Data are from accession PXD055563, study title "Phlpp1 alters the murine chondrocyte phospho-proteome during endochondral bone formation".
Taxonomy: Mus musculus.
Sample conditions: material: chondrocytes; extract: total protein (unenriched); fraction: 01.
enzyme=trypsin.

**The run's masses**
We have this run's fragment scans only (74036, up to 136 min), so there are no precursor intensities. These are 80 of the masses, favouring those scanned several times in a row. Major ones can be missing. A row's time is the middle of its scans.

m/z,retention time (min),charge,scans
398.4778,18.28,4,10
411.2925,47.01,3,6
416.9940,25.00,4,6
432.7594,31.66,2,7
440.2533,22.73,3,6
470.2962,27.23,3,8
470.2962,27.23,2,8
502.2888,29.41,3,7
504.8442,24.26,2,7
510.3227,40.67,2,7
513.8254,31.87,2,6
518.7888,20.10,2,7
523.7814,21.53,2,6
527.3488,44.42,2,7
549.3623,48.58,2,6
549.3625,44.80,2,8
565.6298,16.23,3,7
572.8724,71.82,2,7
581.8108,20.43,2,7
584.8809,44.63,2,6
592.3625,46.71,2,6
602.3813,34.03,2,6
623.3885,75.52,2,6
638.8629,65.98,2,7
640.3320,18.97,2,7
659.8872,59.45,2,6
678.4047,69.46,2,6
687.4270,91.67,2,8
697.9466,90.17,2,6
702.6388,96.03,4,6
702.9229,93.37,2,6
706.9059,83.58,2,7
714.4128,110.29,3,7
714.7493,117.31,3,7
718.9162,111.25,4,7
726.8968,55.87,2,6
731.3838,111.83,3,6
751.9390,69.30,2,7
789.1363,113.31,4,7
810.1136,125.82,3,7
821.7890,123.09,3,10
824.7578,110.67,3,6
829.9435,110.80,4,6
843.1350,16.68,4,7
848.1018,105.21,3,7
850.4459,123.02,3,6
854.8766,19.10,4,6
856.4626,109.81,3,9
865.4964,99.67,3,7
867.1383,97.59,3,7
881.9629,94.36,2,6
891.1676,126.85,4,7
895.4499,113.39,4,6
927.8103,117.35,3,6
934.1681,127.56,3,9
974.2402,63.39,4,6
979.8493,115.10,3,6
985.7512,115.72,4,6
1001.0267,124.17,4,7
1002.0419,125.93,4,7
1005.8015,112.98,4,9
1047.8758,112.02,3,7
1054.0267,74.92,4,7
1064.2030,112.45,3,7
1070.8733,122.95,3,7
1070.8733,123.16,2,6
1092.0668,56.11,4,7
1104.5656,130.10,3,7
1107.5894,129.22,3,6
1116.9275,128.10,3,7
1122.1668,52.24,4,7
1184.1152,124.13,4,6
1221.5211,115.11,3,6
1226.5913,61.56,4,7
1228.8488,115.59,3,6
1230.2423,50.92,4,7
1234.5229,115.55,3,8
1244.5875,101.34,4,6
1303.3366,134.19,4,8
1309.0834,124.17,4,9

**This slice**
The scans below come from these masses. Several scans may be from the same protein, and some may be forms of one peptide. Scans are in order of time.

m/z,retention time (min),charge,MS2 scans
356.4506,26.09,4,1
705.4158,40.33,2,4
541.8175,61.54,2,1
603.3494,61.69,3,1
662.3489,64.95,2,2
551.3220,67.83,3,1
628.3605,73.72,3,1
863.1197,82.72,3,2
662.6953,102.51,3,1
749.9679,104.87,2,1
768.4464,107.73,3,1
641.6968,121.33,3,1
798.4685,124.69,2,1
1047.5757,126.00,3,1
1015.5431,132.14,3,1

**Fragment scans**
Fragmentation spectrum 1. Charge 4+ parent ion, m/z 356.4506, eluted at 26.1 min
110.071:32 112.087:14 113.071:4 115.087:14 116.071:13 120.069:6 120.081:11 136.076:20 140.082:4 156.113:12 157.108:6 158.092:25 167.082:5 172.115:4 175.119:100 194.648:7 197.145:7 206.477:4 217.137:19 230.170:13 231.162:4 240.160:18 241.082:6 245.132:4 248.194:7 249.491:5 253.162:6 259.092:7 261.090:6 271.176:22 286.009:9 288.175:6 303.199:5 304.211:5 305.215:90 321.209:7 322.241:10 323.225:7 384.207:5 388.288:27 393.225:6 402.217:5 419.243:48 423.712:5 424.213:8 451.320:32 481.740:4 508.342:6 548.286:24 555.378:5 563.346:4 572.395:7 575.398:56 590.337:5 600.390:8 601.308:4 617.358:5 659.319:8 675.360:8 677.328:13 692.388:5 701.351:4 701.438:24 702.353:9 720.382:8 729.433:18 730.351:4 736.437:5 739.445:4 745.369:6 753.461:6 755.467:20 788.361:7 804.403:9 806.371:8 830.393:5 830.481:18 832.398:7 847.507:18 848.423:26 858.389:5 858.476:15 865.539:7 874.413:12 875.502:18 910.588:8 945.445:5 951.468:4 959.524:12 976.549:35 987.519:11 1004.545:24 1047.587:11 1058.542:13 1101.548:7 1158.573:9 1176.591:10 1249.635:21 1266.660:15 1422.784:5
Peaks accounted for: 175.119 -> y1 | 419.243 -> y3 | 548.286 -> y4 | 677.328 -> y5 | 806.371 -> y6 | 481.740 -> y7²⁺ | 231.162 -> b1²⁺ | 206.477 -> b2³⁺ | 249.491 -> b3³⁺ | 875.502 -> b4 | 1004.545 -> b5 | 157.108 -> y1-H2O | 158.092 -> y1-NH3 | 271.176 -> y2-NH3 | 402.217 -> y3-NH3 | 659.319 -> y5-H2O | 788.361 -> y6-H2O | 945.445 -> y7-NH3 | 600.390 -> b2-NH3 | 729.433 -> b3-NH3 | 858.476 -> b4-NH3 | 987.519 -> b5-NH3 | 847.507 -> a4 | 976.549 -> a5 | 1422.784 -> p | 112.087 -> imm(R-NH3) | 305.215 -> tag ion
Proposed peptide: [+304.2071]-RREEEMIR, probability 99%

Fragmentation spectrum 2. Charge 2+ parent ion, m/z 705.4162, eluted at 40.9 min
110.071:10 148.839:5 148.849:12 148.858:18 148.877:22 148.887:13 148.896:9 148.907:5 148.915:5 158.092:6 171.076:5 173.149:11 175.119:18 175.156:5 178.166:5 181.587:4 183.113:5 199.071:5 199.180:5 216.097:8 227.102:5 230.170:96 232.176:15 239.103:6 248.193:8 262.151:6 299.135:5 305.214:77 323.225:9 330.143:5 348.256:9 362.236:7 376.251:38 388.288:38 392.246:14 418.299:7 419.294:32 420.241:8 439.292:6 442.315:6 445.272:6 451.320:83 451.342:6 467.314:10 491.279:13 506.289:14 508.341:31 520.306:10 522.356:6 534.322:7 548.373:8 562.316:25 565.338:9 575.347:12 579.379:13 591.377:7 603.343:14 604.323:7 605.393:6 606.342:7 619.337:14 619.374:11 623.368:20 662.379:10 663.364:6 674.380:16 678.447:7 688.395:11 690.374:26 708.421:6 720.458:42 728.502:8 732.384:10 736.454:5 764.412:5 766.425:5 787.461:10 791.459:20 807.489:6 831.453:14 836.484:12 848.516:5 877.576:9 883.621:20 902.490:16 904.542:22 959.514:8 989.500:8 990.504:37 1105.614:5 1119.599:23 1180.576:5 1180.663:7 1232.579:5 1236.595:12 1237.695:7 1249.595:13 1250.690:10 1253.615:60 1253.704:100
Peaks accounted for: 451.320 -> y1 | 579.379 -> y2 | 678.447 -> y3 | 807.489 -> y4 | 904.542 -> y5 | 392.246 -> b1 | 506.289 -> b2 | 603.343 -> b3 | 732.384 -> b4 | 831.453 -> b5 | 959.514 -> b6 | 575.347 -> a3 | 305.214 -> tag ion
Proposed peptide: [+304.2071]-SNPEVQK[+304.2071], probability 90%

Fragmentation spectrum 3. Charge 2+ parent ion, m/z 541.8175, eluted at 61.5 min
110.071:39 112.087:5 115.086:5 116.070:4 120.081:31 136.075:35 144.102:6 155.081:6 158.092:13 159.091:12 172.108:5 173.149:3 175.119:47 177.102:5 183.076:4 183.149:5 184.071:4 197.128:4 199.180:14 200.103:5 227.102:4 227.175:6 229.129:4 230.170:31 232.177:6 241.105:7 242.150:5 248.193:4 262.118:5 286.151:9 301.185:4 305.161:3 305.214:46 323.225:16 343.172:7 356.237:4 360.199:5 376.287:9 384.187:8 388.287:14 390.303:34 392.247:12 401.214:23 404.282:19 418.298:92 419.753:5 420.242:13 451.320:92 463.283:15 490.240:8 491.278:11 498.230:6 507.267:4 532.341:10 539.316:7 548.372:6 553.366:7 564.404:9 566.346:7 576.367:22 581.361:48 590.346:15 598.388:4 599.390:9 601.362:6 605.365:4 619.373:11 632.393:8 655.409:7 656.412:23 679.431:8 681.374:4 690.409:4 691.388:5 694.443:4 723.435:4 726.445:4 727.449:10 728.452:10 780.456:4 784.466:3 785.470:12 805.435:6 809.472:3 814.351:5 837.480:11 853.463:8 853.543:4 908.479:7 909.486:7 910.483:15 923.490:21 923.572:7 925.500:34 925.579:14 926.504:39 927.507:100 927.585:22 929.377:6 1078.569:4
Peaks accounted for: none
Proposed peptide: unassigned

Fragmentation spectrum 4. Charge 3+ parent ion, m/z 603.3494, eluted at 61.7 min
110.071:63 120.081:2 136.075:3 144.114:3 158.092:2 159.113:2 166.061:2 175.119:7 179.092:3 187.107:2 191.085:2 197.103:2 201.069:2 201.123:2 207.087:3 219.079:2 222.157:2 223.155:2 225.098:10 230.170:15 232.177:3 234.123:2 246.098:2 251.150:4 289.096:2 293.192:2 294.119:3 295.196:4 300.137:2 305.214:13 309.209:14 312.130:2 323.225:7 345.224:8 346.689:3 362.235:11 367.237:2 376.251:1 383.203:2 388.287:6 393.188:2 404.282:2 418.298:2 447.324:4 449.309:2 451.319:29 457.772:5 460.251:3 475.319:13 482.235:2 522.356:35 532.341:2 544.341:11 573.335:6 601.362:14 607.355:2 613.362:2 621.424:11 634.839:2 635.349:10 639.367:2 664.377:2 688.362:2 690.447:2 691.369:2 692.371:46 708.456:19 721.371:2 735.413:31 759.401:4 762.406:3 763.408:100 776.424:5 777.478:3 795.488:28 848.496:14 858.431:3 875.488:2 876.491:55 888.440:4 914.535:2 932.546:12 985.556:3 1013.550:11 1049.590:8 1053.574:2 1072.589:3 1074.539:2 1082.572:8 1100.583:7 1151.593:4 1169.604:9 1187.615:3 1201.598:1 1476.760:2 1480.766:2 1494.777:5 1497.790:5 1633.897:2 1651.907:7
Peaks accounted for: 451.319 -> y1 | 522.356 -> y2 | 621.424 -> y3 | 708.456 -> y4 | 795.488 -> y5 | 932.546 -> y6 | 362.235 -> b1 | 475.319 -> b2 | 635.349 -> b3 | 692.371 -> b4 | 763.408 -> b5 | 876.491 -> b6 | 1013.550 -> b7 | 1100.583 -> b8 | 1187.615 -> b9 | 690.447 -> y4-H2O | 777.478 -> y5-H2O | 914.535 -> y6-H2O | 457.772 -> y6-H2O²⁺ | 1082.572 -> b8-H2O | 1169.604 -> b9-H2O | 634.839 -> b10-H2O²⁺ | 447.324 -> a2 | 607.355 -> a3 | 664.377 -> a4 | 735.413 -> a5 | 848.496 -> a6 | 985.556 -> a7 | 1072.589 -> a8 | 159.113 -> int(SV-CO) | 187.107 -> int(SV) | 197.103 -> int(HS-CO) | 207.087 -> int(HS-H2O) | 223.155 -> int(IH-CO) | 225.098 -> int(HS) | 251.150 -> int(IH) | 289.096 -> int(C[+57.0215]GA) | 294.119 -> int(HSS-H2O) | 312.130 -> int(HSS) | 110.071 -> imm(H) | 305.214 -> tag ion
Proposed peptide: [+304.2071]-GLC[+57.0215]GAIHSSVAK[+304.2071], probability 99%

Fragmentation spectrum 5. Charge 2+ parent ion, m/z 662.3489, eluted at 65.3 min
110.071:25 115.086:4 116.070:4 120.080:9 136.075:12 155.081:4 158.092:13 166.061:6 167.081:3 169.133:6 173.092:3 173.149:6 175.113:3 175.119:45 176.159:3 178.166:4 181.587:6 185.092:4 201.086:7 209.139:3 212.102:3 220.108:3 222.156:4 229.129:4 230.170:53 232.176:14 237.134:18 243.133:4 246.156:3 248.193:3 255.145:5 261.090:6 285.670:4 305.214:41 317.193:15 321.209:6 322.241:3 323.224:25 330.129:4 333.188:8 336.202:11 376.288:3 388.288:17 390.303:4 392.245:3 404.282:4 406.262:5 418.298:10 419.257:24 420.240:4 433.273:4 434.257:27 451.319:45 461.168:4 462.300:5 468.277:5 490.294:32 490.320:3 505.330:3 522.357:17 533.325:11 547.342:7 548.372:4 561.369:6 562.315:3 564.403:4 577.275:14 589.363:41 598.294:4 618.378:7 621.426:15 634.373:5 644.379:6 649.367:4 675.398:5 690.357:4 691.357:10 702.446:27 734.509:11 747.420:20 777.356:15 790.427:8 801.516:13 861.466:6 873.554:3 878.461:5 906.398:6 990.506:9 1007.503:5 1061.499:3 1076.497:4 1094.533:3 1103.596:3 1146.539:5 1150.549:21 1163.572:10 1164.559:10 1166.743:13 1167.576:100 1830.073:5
Peaks accounted for: 175.119 -> y1 | 246.156 -> y2 | 317.193 -> y3 | 577.275 -> y5 | 777.356 -> y7 | 906.398 -> y8 | 418.298 -> b1 | 547.342 -> b2 | 618.378 -> b3 | 747.420 -> b4 | 878.461 -> b5 | 1007.503 -> b6 | 158.092 -> y1-NH3 | 229.129 -> y2-NH3 | 390.303 -> a1 | 305.214 -> tag ion
Proposed peptide: [+304.2071]-LEAEMEAAR, probability 99%
Likely co-fragmented peptide: [+304.2071]-EQEVAELK[+304.2071]K[+304.2071], charge 3, m/z 662.74; its peaks: 451.319 -> y1 | 562.315 -> b2 | 691.357 -> b3 | 790.427 -> b4 | 861.466 -> b5 | 990.506 -> b6 | 1103.596 -> b7

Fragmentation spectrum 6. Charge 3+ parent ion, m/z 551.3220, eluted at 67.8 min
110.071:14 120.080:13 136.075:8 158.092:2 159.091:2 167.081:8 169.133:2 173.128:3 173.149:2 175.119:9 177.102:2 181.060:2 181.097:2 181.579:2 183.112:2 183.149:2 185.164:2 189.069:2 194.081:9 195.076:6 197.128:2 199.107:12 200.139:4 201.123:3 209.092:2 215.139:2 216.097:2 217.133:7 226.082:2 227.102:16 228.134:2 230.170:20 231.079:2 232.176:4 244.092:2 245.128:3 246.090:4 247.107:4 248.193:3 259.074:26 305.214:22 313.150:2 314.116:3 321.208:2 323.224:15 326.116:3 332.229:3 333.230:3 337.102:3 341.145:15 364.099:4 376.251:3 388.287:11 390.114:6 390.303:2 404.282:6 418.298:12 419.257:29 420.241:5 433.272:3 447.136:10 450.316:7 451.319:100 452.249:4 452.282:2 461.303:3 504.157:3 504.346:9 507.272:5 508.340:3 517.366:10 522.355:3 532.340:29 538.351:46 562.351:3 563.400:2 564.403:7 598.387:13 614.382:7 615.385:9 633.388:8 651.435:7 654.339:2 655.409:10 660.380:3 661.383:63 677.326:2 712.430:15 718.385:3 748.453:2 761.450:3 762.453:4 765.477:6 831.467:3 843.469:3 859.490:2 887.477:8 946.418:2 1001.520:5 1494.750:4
Peaks accounted for: 451.319 -> y1 | 538.351 -> y2 | 651.435 -> y3 | 765.477 -> y4 | 419.257 -> b1 | 532.340 -> b2 | 661.383 -> b3 | 887.477 -> b5 | 1001.520 -> b6 | 748.453 -> y4-NH3 | 504.346 -> a2 | 633.388 -> a3 | 341.145 -> int(PEN) | 305.214 -> tag ion
Proposed peptide: [+304.2071]-NLEPENLSK[+304.2071], probability 99%

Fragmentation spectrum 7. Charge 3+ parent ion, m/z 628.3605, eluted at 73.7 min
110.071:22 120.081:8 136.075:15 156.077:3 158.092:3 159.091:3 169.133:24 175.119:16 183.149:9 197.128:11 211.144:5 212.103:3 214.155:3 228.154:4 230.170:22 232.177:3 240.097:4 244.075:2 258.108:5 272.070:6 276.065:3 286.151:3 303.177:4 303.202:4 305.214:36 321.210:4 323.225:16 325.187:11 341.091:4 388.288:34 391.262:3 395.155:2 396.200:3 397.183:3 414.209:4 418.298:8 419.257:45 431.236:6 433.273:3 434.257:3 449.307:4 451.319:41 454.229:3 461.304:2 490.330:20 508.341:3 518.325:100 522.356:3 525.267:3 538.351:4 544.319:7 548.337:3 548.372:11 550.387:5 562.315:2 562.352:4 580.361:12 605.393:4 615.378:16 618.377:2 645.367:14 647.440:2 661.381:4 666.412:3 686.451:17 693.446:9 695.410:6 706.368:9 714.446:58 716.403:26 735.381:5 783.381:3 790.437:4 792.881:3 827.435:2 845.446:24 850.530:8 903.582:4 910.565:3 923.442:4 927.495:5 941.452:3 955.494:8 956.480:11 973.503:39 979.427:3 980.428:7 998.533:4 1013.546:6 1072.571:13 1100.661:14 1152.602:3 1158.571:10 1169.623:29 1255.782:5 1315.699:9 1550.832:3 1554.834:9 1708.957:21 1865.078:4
Peaks accounted for: 175.119 -> y1 | 303.177 -> y2 | 431.236 -> y3 | 544.319 -> y4 | 645.367 -> y5 | 716.403 -> y6 | 845.446 -> y7 | 973.503 -> y8 | 1072.571 -> y9 | 1169.623 -> y10 | 419.257 -> b1 | 518.325 -> b2 | 615.378 -> b3 | 714.446 -> b4 | 910.565 -> b6 | 1708.957 -> b13 | 158.092 -> y1-NH3 | 286.151 -> y2-NH3 | 414.209 -> y3-NH3 | 827.435 -> y7-H2O | 955.494 -> y8-H2O | 956.480 -> y8-NH3 | 1152.602 -> y10-NH3 | 391.262 -> a1 | 490.330 -> a2 | 686.451 -> a4 | 169.133 -> int(VP-CO) | 197.128 -> int(VP) | 240.097 -> int(QE-H2O) | 258.108 -> int(QE) | 325.187 -> int(PVQ) | 454.229 -> int(PVQE) | 525.267 -> int(PVQEA) | 305.214 -> tag ion
Proposed peptide: [+304.2071]-NVPVPVQEATLQQR, probability 99%

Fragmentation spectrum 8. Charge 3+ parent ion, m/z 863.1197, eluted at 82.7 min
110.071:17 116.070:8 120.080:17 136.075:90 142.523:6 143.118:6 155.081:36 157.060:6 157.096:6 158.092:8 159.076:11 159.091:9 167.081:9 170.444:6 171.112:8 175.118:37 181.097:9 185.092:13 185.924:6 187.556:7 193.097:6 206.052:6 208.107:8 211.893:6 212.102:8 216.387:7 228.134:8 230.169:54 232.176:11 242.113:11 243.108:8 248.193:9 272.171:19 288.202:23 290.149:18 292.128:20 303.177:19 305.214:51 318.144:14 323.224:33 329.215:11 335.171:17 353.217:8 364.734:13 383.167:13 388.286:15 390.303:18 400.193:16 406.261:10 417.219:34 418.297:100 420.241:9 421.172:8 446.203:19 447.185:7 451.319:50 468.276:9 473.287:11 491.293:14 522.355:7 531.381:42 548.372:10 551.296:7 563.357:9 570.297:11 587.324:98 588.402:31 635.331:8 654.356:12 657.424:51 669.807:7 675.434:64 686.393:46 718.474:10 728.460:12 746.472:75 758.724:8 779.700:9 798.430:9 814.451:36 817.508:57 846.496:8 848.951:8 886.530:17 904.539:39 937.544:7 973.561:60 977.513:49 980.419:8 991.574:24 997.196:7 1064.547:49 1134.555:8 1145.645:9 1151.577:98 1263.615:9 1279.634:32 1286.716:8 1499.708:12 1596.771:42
Peaks accounted for: 175.118 -> y1 | 303.177 -> y2 | 417.219 -> y3 | 587.324 -> y5 | 686.393 -> y6 | 814.451 -> y7 | 977.513 -> y8 | 1064.547 -> y9 | 1151.577 -> y10 | 1279.634 -> y11 | 1499.708 -> y13 | 1596.771 -> y14 | 418.297 -> b1 | 531.381 -> b2 | 588.402 -> b3 | 675.434 -> b4 | 746.472 -> b5 | 817.508 -> b6 | 904.539 -> b7 | 991.574 -> b8 | 1145.645 -> b10 | 158.092 -> y1-NH3 | 400.193 -> y3-NH3 | 570.297 -> y5-NH3 | 1134.555 -> y10-NH3 | 657.424 -> b4-H2O | 728.460 -> b5-H2O | 886.530 -> b7-H2O | 973.561 -> b8-H2O | 390.303 -> a1 | 718.474 -> a5 | 143.118 -> int(LG-CO) | 155.081 -> int(PG) | 157.096 -> int(VG) | 159.076 -> int(SA) | 167.081 -> int(SP-H2O) | 171.112 -> int(LG) | 185.092 -> int(SP) | 228.134 -> int(QV) | 242.113 -> int(SPG) | 243.108 -> int(NQ) | 292.128 -> int(YQ) | 318.144 -> int(PGY) | 446.203 -> int(PGYQ) | 136.075 -> imm(Y) | 305.214 -> tag ion
Proposed peptide: [+304.2071]-LLGSAASSPGYQSSYQVGINQR, probability 99%

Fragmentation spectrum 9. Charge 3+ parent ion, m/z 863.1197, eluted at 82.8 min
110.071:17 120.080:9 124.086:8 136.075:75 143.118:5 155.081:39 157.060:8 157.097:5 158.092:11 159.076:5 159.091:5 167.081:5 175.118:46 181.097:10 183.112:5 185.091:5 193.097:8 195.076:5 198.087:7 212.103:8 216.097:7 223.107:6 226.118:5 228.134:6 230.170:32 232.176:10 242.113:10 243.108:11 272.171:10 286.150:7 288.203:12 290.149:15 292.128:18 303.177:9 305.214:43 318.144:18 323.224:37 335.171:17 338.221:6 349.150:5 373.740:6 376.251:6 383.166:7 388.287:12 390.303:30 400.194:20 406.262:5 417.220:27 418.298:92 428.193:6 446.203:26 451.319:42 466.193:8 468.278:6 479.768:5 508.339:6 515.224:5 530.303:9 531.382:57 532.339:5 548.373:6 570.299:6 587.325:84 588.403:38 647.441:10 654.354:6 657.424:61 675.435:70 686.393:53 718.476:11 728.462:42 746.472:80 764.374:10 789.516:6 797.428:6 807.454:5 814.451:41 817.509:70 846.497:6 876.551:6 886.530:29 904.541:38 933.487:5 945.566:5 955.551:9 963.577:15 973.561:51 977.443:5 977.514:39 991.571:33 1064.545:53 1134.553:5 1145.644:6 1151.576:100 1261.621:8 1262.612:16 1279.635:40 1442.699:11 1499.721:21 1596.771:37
Same precursor as scan 8 and at about the same time. Shared peaks include scan 8's y6, y7, y8, y9, y10, y11, y13 and y14.
Peaks accounted for: 175.118 -> y1 | 303.177 -> y2 | 417.220 -> y3 | 530.303 -> y4 | 587.325 -> y5 | 686.393 -> y6 | 814.451 -> y7 | 977.514 -> y8 | 1064.545 -> y9 | 1151.576 -> y10 | 1279.635 -> y11 | 1442.699 -> y12 | 1499.721 -> y13 | 1596.771 -> y14 | 418.298 -> b1 | 531.382 -> b2 | 588.403 -> b3 | 675.435 -> b4 | 746.472 -> b5 | 817.509 -> b6 | 904.541 -> b7 | 991.571 -> b8 | 1145.644 -> b10 | 158.092 -> y1-NH3 | 286.150 -> y2-NH3 | 400.194 -> y3-NH3 | 570.299 -> y5-NH3 | 797.428 -> y7-NH3 | 1134.553 -> y10-NH3 | 1261.621 -> y11-H2O | 1262.612 -> y11-NH3 | 657.424 -> b4-H2O | 728.462 -> b5-H2O | 886.530 -> b7-H2O | 973.561 -> b8-H2O | 390.303 -> a1 | 647.441 -> a4 | 718.476 -> a5 | 789.516 -> a6 | 876.551 -> a7 | 963.577 -> a8 | 155.081 -> int(PG) | 157.097 -> int(VG) | 159.076 -> int(SA) | 167.081 -> int(SP-H2O) | 185.091 -> int(SP) | 198.087 -> int(QS-H2O) | 216.097 -> int(QS) | 228.134 -> int(QV) | 242.113 -> int(SPG) | 243.108 -> int(NQ) | 292.128 -> int(YQ) | 318.144 -> int(PGY) | 349.150 -> int(GYQ) | 446.203 -> int(PGYQ) | 466.193 -> int(YQSS) | 136.075 -> imm(Y) | 305.214 -> tag ion
Proposed peptide: [+304.2071]-LLGSAASSPGYQSSYQVGINQR, probability 99%

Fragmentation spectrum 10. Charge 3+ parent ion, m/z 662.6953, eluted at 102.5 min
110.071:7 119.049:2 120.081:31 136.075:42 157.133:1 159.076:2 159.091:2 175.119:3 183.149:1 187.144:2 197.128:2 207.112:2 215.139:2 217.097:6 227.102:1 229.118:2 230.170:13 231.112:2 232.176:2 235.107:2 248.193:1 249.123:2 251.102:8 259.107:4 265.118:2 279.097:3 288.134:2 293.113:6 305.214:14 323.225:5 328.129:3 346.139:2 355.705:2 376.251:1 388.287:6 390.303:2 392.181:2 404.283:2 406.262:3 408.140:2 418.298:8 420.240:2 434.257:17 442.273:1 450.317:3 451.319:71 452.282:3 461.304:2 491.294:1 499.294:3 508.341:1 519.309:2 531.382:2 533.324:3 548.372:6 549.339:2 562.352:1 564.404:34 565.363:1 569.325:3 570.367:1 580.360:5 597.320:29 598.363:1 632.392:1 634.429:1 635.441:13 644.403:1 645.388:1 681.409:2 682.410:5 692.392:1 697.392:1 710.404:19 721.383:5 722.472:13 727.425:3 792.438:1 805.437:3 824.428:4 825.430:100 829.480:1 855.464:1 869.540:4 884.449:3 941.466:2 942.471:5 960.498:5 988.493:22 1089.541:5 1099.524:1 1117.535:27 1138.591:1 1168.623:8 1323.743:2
Peaks accounted for: 451.319 -> y1 | 564.404 -> y2 | 635.441 -> y3 | 722.472 -> y4 | 869.540 -> y5 | 434.257 -> b1 | 597.320 -> b2 | 710.404 -> b3 | 825.430 -> b4 | 988.493 -> b5 | 1117.535 -> b6 | 692.392 -> b3-H2O | 1099.524 -> b6-H2O | 406.262 -> a1 | 569.325 -> a2 | 682.410 -> a3 | 960.498 -> a5 | 1089.541 -> a6 | 159.076 -> int(SA) | 207.112 -> int(FS-CO) | 217.097 -> int(FS-H2O) | 229.118 -> int(ID) | 235.107 -> int(FS) | 251.102 -> int(DY-CO) | 265.118 -> int(YE-CO) | 279.097 -> int(DY) | 293.113 -> int(YE) | 392.181 -> int(YID) | 408.140 -> int(DYE) | 120.081 -> imm(F) | 136.075 -> imm(Y) | 305.214 -> tag ion
Proposed peptide: [+304.2071]-EYIDYEFSALK[+304.2071], probability 99%

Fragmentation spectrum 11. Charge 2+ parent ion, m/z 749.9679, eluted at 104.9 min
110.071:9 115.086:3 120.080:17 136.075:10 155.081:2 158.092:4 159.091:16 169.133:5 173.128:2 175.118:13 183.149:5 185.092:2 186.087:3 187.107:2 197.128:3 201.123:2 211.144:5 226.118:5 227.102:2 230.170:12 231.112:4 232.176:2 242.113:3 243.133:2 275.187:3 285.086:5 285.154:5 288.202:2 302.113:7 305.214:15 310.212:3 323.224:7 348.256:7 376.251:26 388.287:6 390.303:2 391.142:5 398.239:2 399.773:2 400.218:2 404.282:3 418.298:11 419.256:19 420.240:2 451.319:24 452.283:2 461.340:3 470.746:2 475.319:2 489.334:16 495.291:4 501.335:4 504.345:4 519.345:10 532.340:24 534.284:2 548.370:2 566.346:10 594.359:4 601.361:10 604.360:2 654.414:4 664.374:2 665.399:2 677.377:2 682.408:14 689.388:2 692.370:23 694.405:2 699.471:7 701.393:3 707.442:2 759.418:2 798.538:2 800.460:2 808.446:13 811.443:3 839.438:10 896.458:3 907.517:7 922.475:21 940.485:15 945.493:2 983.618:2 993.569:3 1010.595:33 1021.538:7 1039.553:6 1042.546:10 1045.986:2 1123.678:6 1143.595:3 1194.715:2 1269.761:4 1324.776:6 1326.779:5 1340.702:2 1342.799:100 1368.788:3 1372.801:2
Peaks accounted for: 175.118 -> y1 | 701.393 -> y6 | 800.460 -> y7 | 1010.595 -> y9 | 1123.678 -> y10 | 376.251 -> b1 | 489.334 -> b2 | 699.471 -> b4 | 798.538 -> b5 | 983.618 -> b7 | 158.092 -> y1-NH3 | 400.218 -> y3-NH3 | 993.569 -> y9-NH3 | 348.256 -> a1 | 461.340 -> a2 | 305.214 -> tag ion
Proposed peptide: [+304.2071]-AIPIVGQVLER, probability 99%

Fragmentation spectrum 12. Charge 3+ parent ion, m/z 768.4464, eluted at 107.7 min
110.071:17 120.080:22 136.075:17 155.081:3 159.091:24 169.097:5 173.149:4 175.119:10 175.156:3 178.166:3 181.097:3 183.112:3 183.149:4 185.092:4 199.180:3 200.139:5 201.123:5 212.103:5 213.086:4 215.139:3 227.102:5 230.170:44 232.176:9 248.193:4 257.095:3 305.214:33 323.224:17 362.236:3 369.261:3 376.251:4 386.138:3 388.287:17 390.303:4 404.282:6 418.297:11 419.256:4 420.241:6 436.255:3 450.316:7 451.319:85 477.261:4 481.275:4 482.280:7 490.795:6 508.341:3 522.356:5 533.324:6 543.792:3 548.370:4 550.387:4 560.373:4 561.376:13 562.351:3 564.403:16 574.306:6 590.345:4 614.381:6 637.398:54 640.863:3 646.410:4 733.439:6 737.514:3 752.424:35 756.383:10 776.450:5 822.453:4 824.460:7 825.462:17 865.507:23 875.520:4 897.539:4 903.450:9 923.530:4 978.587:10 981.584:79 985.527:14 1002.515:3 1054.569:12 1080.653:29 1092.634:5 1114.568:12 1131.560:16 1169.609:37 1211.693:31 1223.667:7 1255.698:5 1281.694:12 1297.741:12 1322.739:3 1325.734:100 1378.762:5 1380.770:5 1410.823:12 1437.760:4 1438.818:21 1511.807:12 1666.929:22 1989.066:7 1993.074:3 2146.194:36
Peaks accounted for: 451.319 -> y1 | 637.398 -> y2 | 752.424 -> y3 | 865.507 -> y4 | 978.587 -> y5 | 1092.634 -> y6 | 1223.667 -> y7 | 1322.739 -> y8 | 1437.760 -> y9 | 737.514 -> b1 | 369.261 -> b1²⁺ | 981.584 -> b3 | 1080.653 -> b4 | 1211.693 -> b5 | 1325.734 -> b6 | 1438.818 -> b7 | 776.450 -> b8²⁺ | 1666.929 -> b9 | 825.462 -> b9-NH3²⁺ | 1297.741 -> a6 | 1410.823 -> a7 | 159.091 -> imm(W) | 305.214 -> tag ion
Proposed peptide: [+304.2071]-K[+304.2071]EDVMNILDWK[+304.2071], probability 99%

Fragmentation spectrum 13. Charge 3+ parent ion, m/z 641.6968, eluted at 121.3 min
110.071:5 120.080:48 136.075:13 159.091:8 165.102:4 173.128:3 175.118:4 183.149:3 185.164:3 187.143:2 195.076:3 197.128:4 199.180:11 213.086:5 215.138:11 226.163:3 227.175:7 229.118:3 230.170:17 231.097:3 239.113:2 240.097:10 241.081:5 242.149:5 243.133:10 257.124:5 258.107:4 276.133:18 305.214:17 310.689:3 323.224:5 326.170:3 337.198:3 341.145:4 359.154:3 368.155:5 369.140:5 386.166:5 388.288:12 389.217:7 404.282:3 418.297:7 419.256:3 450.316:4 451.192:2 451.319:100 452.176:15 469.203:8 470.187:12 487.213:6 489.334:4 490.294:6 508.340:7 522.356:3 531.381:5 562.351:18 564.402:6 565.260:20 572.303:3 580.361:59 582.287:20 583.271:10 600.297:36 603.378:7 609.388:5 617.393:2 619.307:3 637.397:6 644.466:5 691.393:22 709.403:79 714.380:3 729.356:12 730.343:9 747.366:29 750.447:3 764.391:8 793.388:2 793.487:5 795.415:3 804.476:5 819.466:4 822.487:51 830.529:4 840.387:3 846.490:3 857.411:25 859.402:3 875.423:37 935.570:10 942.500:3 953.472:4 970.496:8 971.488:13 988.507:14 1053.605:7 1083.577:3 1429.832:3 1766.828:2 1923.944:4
Peaks accounted for: 451.319 -> y1 | 226.163 -> y1²⁺ | 580.361 -> y2 | 709.403 -> y3 | 822.487 -> y4 | 935.570 -> y5 | 257.124 -> b2 | 386.166 -> b3 | 487.213 -> b4 | 600.297 -> b5 | 747.366 -> b6 | 875.423 -> b7 | 988.507 -> b8 | 562.351 -> y2-H2O | 691.393 -> y3-H2O | 804.476 -> y4-H2O | 239.113 -> b2-H2O | 240.097 -> b2-NH3 | 368.155 -> b3-H2O | 369.140 -> b3-NH3 | 469.203 -> b4-H2O | 470.187 -> b4-NH3 | 582.287 -> b5-H2O | 583.271 -> b5-NH3 | 729.356 -> b6-H2O | 730.343 -> b6-NH3 | 857.411 -> b7-H2O | 970.496 -> b8-H2O | 971.488 -> b8-NH3 | 1083.577 -> b9-H2O | 572.303 -> a5 | 187.143 -> int(TL-CO) | 197.128 -> int(TL-H2O) | 199.180 -> int(LL-CO) | 213.086 -> int(ET-H2O) | 215.138 -> int(TL) | 227.175 -> int(LL) | 231.097 -> int(ET) | 242.149 -> int(QL) | 243.133 -> int(IE) | 258.107 -> int(QE) | 276.133 -> int(FQ) | 341.145 -> int(QET-H2O) | 359.154 -> int(QET) | 389.217 -> int(LFQ) | 120.080 -> imm(F) | 305.214 -> tag ion
Proposed peptide: QQETLFQLLIEEK[+304.2071], probability 99%

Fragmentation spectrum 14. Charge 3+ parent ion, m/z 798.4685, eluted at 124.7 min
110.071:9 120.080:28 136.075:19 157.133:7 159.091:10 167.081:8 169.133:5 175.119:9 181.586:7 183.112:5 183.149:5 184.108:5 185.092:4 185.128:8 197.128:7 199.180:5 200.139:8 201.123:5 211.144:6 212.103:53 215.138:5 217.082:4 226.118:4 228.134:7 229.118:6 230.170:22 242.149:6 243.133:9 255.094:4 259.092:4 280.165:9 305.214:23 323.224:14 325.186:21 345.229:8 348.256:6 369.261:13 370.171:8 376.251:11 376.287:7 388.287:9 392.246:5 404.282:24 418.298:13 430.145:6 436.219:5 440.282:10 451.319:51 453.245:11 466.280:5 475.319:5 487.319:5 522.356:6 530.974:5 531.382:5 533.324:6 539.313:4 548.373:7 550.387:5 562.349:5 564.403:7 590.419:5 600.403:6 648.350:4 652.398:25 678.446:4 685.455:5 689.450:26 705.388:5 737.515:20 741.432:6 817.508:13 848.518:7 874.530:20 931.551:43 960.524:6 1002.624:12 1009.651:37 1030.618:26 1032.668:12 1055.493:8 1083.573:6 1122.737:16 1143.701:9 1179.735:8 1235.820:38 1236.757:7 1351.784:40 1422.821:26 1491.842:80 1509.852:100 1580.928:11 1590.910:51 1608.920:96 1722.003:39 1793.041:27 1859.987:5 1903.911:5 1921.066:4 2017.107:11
Peaks accounted for: 737.515 -> b1 | 369.261 -> b1²⁺ | 1032.668 -> b4 | 1179.735 -> b5 | 1236.757 -> b6 | 1351.784 -> b7 | 1422.821 -> b8 | 1509.852 -> b9 | 1608.920 -> b10 | 1722.003 -> b11 | 1793.041 -> b12 | 228.134 -> y2-H2O | 229.118 -> y2-NH3 | 1491.842 -> b9-H2O | 1590.910 -> b10-H2O | 1580.928 -> a10 | 120.080 -> imm(F) | 305.214 -> tag ion
Proposed peptide: [+304.2071]-K[+304.2071]PPTFGDASVIALELLN, probability 99%

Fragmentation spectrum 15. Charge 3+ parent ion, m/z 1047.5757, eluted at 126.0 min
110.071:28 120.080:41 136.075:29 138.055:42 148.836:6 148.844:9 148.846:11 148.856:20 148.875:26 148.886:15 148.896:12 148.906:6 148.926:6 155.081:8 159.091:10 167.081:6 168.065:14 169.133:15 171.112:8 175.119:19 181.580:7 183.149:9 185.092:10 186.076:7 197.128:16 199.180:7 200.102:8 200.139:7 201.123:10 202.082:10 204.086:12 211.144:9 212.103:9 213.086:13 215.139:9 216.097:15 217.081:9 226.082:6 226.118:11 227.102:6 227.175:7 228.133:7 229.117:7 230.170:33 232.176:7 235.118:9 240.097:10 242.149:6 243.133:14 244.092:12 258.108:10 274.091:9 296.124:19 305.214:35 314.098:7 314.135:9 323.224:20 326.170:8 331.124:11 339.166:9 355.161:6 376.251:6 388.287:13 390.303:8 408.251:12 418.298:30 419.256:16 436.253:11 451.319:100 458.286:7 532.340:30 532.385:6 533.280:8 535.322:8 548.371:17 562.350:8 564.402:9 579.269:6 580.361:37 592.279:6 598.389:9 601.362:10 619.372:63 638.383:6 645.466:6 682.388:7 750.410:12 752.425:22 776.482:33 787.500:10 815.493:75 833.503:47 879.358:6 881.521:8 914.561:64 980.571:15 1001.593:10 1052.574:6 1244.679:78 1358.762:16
Peaks accounted for: 451.319 -> y1 | 580.361 -> y2 | 776.482 -> y4 | 833.503 -> y5 | 980.571 -> y6 | 419.256 -> b1 | 532.340 -> b2 | 619.372 -> b3 | 815.493 -> b5 | 914.561 -> b6 | 1001.593 -> b7 | 1244.679 -> b9 | 562.350 -> y2-H2O | 408.251 -> y5-H2O²⁺ | 601.362 -> b3-H2O | 787.500 -> a5 | 326.170 -> int(PVE) | 331.124 -> int(SNE) | 120.080 -> imm(F) | 305.214 -> tag ion
Proposed peptide: [+304.2071]-NLSPVVSNELLEQAFSQFGPVEK[+304.2071], probability 99%

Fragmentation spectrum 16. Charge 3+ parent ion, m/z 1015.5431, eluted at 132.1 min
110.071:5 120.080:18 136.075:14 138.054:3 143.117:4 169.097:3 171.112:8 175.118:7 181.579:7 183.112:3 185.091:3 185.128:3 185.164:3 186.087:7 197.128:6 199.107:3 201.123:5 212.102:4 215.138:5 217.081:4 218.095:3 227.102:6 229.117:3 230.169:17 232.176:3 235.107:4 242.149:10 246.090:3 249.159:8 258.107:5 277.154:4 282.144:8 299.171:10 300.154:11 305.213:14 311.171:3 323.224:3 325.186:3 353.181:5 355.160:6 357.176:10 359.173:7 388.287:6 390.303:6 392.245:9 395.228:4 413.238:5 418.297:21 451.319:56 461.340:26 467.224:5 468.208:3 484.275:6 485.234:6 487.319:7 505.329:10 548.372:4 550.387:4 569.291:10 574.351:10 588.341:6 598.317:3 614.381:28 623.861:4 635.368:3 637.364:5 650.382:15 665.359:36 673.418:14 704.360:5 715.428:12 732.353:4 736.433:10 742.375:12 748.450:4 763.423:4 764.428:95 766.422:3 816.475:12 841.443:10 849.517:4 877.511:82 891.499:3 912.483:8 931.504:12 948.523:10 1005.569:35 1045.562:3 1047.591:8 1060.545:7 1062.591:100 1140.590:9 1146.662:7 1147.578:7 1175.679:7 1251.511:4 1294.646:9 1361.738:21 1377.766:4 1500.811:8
Peaks accounted for: 451.319 -> y1 | 614.381 -> y2 | 715.428 -> y3 | 816.475 -> y4 | 931.504 -> y5 | 1060.545 -> y6 | 1147.578 -> y7 | 1294.646 -> y8 | 392.245 -> b1 | 505.329 -> b2 | 665.359 -> b3 | 764.428 -> b4 | 877.511 -> b5 | 1005.569 -> b6 | 1062.591 -> b7 | 1175.679 -> b8 | 1361.738 -> b10 | 487.319 -> b2-H2O | 1045.562 -> b7-NH3 | 637.364 -> a3 | 736.433 -> a4 | 849.517 -> a5 | 143.117 -> int(GL-CO) | 171.112 -> int(GL) | 185.128 -> int(LA) | 186.087 -> int(QG) | 201.123 -> int(DI-CO) | 217.081 -> int(SE) | 229.117 -> int(DI) | 235.107 -> int(FS) | 242.149 -> int(IQ) | 249.159 -> int(IY-CO) | 277.154 -> int(IY) | 299.171 -> int(IQG) | 300.154 -> int(LAD) | 357.176 -> int(GLAD) | 413.238 -> int(LADI) | 120.080 -> imm(F) | 136.075 -> imm(Y) | 305.213 -> tag ion
Proposed peptide: [+304.2071]-SLC[+57.0215]VIQGLADIYIFSEDTTYK[+304.2071], probability 99%

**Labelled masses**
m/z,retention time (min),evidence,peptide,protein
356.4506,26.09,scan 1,[+304.2071]-RREEEMIR,Pspc1
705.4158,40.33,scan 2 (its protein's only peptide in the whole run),[+304.2071]-SNPEVQK[+304.2071],Klhl41 (rests on one peptide)
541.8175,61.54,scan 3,not assigned,-
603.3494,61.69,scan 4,[+304.2071]-GLC[+57.0215]GAIHSSVAK[+304.2071],Atp5f1c
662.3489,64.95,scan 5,[+304.2071]-LEAEMEAAR,Pspc1
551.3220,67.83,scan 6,[+304.2071]-NLEPENLSK[+304.2071],Mttp
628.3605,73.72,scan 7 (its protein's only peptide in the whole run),[+304.2071]-NVPVPVQEATLQQR,Sh3pxd2b (rests on one peptide)
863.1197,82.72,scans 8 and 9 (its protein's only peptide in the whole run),[+304.2071]-LLGSAASSPGYQSSYQVGINQR,Cttnbp2nl (rests on one peptide)
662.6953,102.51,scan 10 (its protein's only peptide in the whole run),[+304.2071]-EYIDYEFSALK[+304.2071],Xrn1 (rests on one peptide)
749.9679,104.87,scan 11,[+304.2071]-AIPIVGQVLER,Mttp
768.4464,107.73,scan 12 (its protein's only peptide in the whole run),[+304.2071]-K[+304.2071]EDVMNILDWK[+304.2071],Ireb2 (rests on one peptide)
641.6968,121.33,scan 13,QQETLFQLLIEEK[+304.2071],Inpp1
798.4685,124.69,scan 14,[+304.2071]-K[+304.2071]PPTFGDASVIALELLN,Atp5f1c
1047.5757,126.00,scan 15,[+304.2071]-NLSPVVSNELLEQAFSQFGPVEK[+304.2071],Pspc1
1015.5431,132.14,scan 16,[+304.2071]-SLC[+57.0215]VIQGLADIYIFSEDTTYK[+304.2071],Inpp1

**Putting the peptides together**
- Scans 1, 5 and 15: 3 peptides of Paraspeckle component 1 (Pspc1, Q8R326). These scans cover residues 161-183, 303-311 and 357-364 of its 523 residues.
- Scans 4 and 14: 2 peptides of ATP synthase F(1) complex subunit gamma, mitochondrial (Atp5f1c, Q91VR2). These scans cover residues 101-112 and 159-175 of its 298 residues.
- Scans 6 and 11: 2 peptides of Microsomal triglyceride transfer protein large subunit (Mttp, O08601). These scans cover residues 286-296 and 314-322 of its 894 residues.
- Scans 13 and 16: 2 peptides of Inositol polyphosphate 1-phosphatase (Inpp1, P49442). These scans cover residues 24-36 and 291-311 of its 396 residues.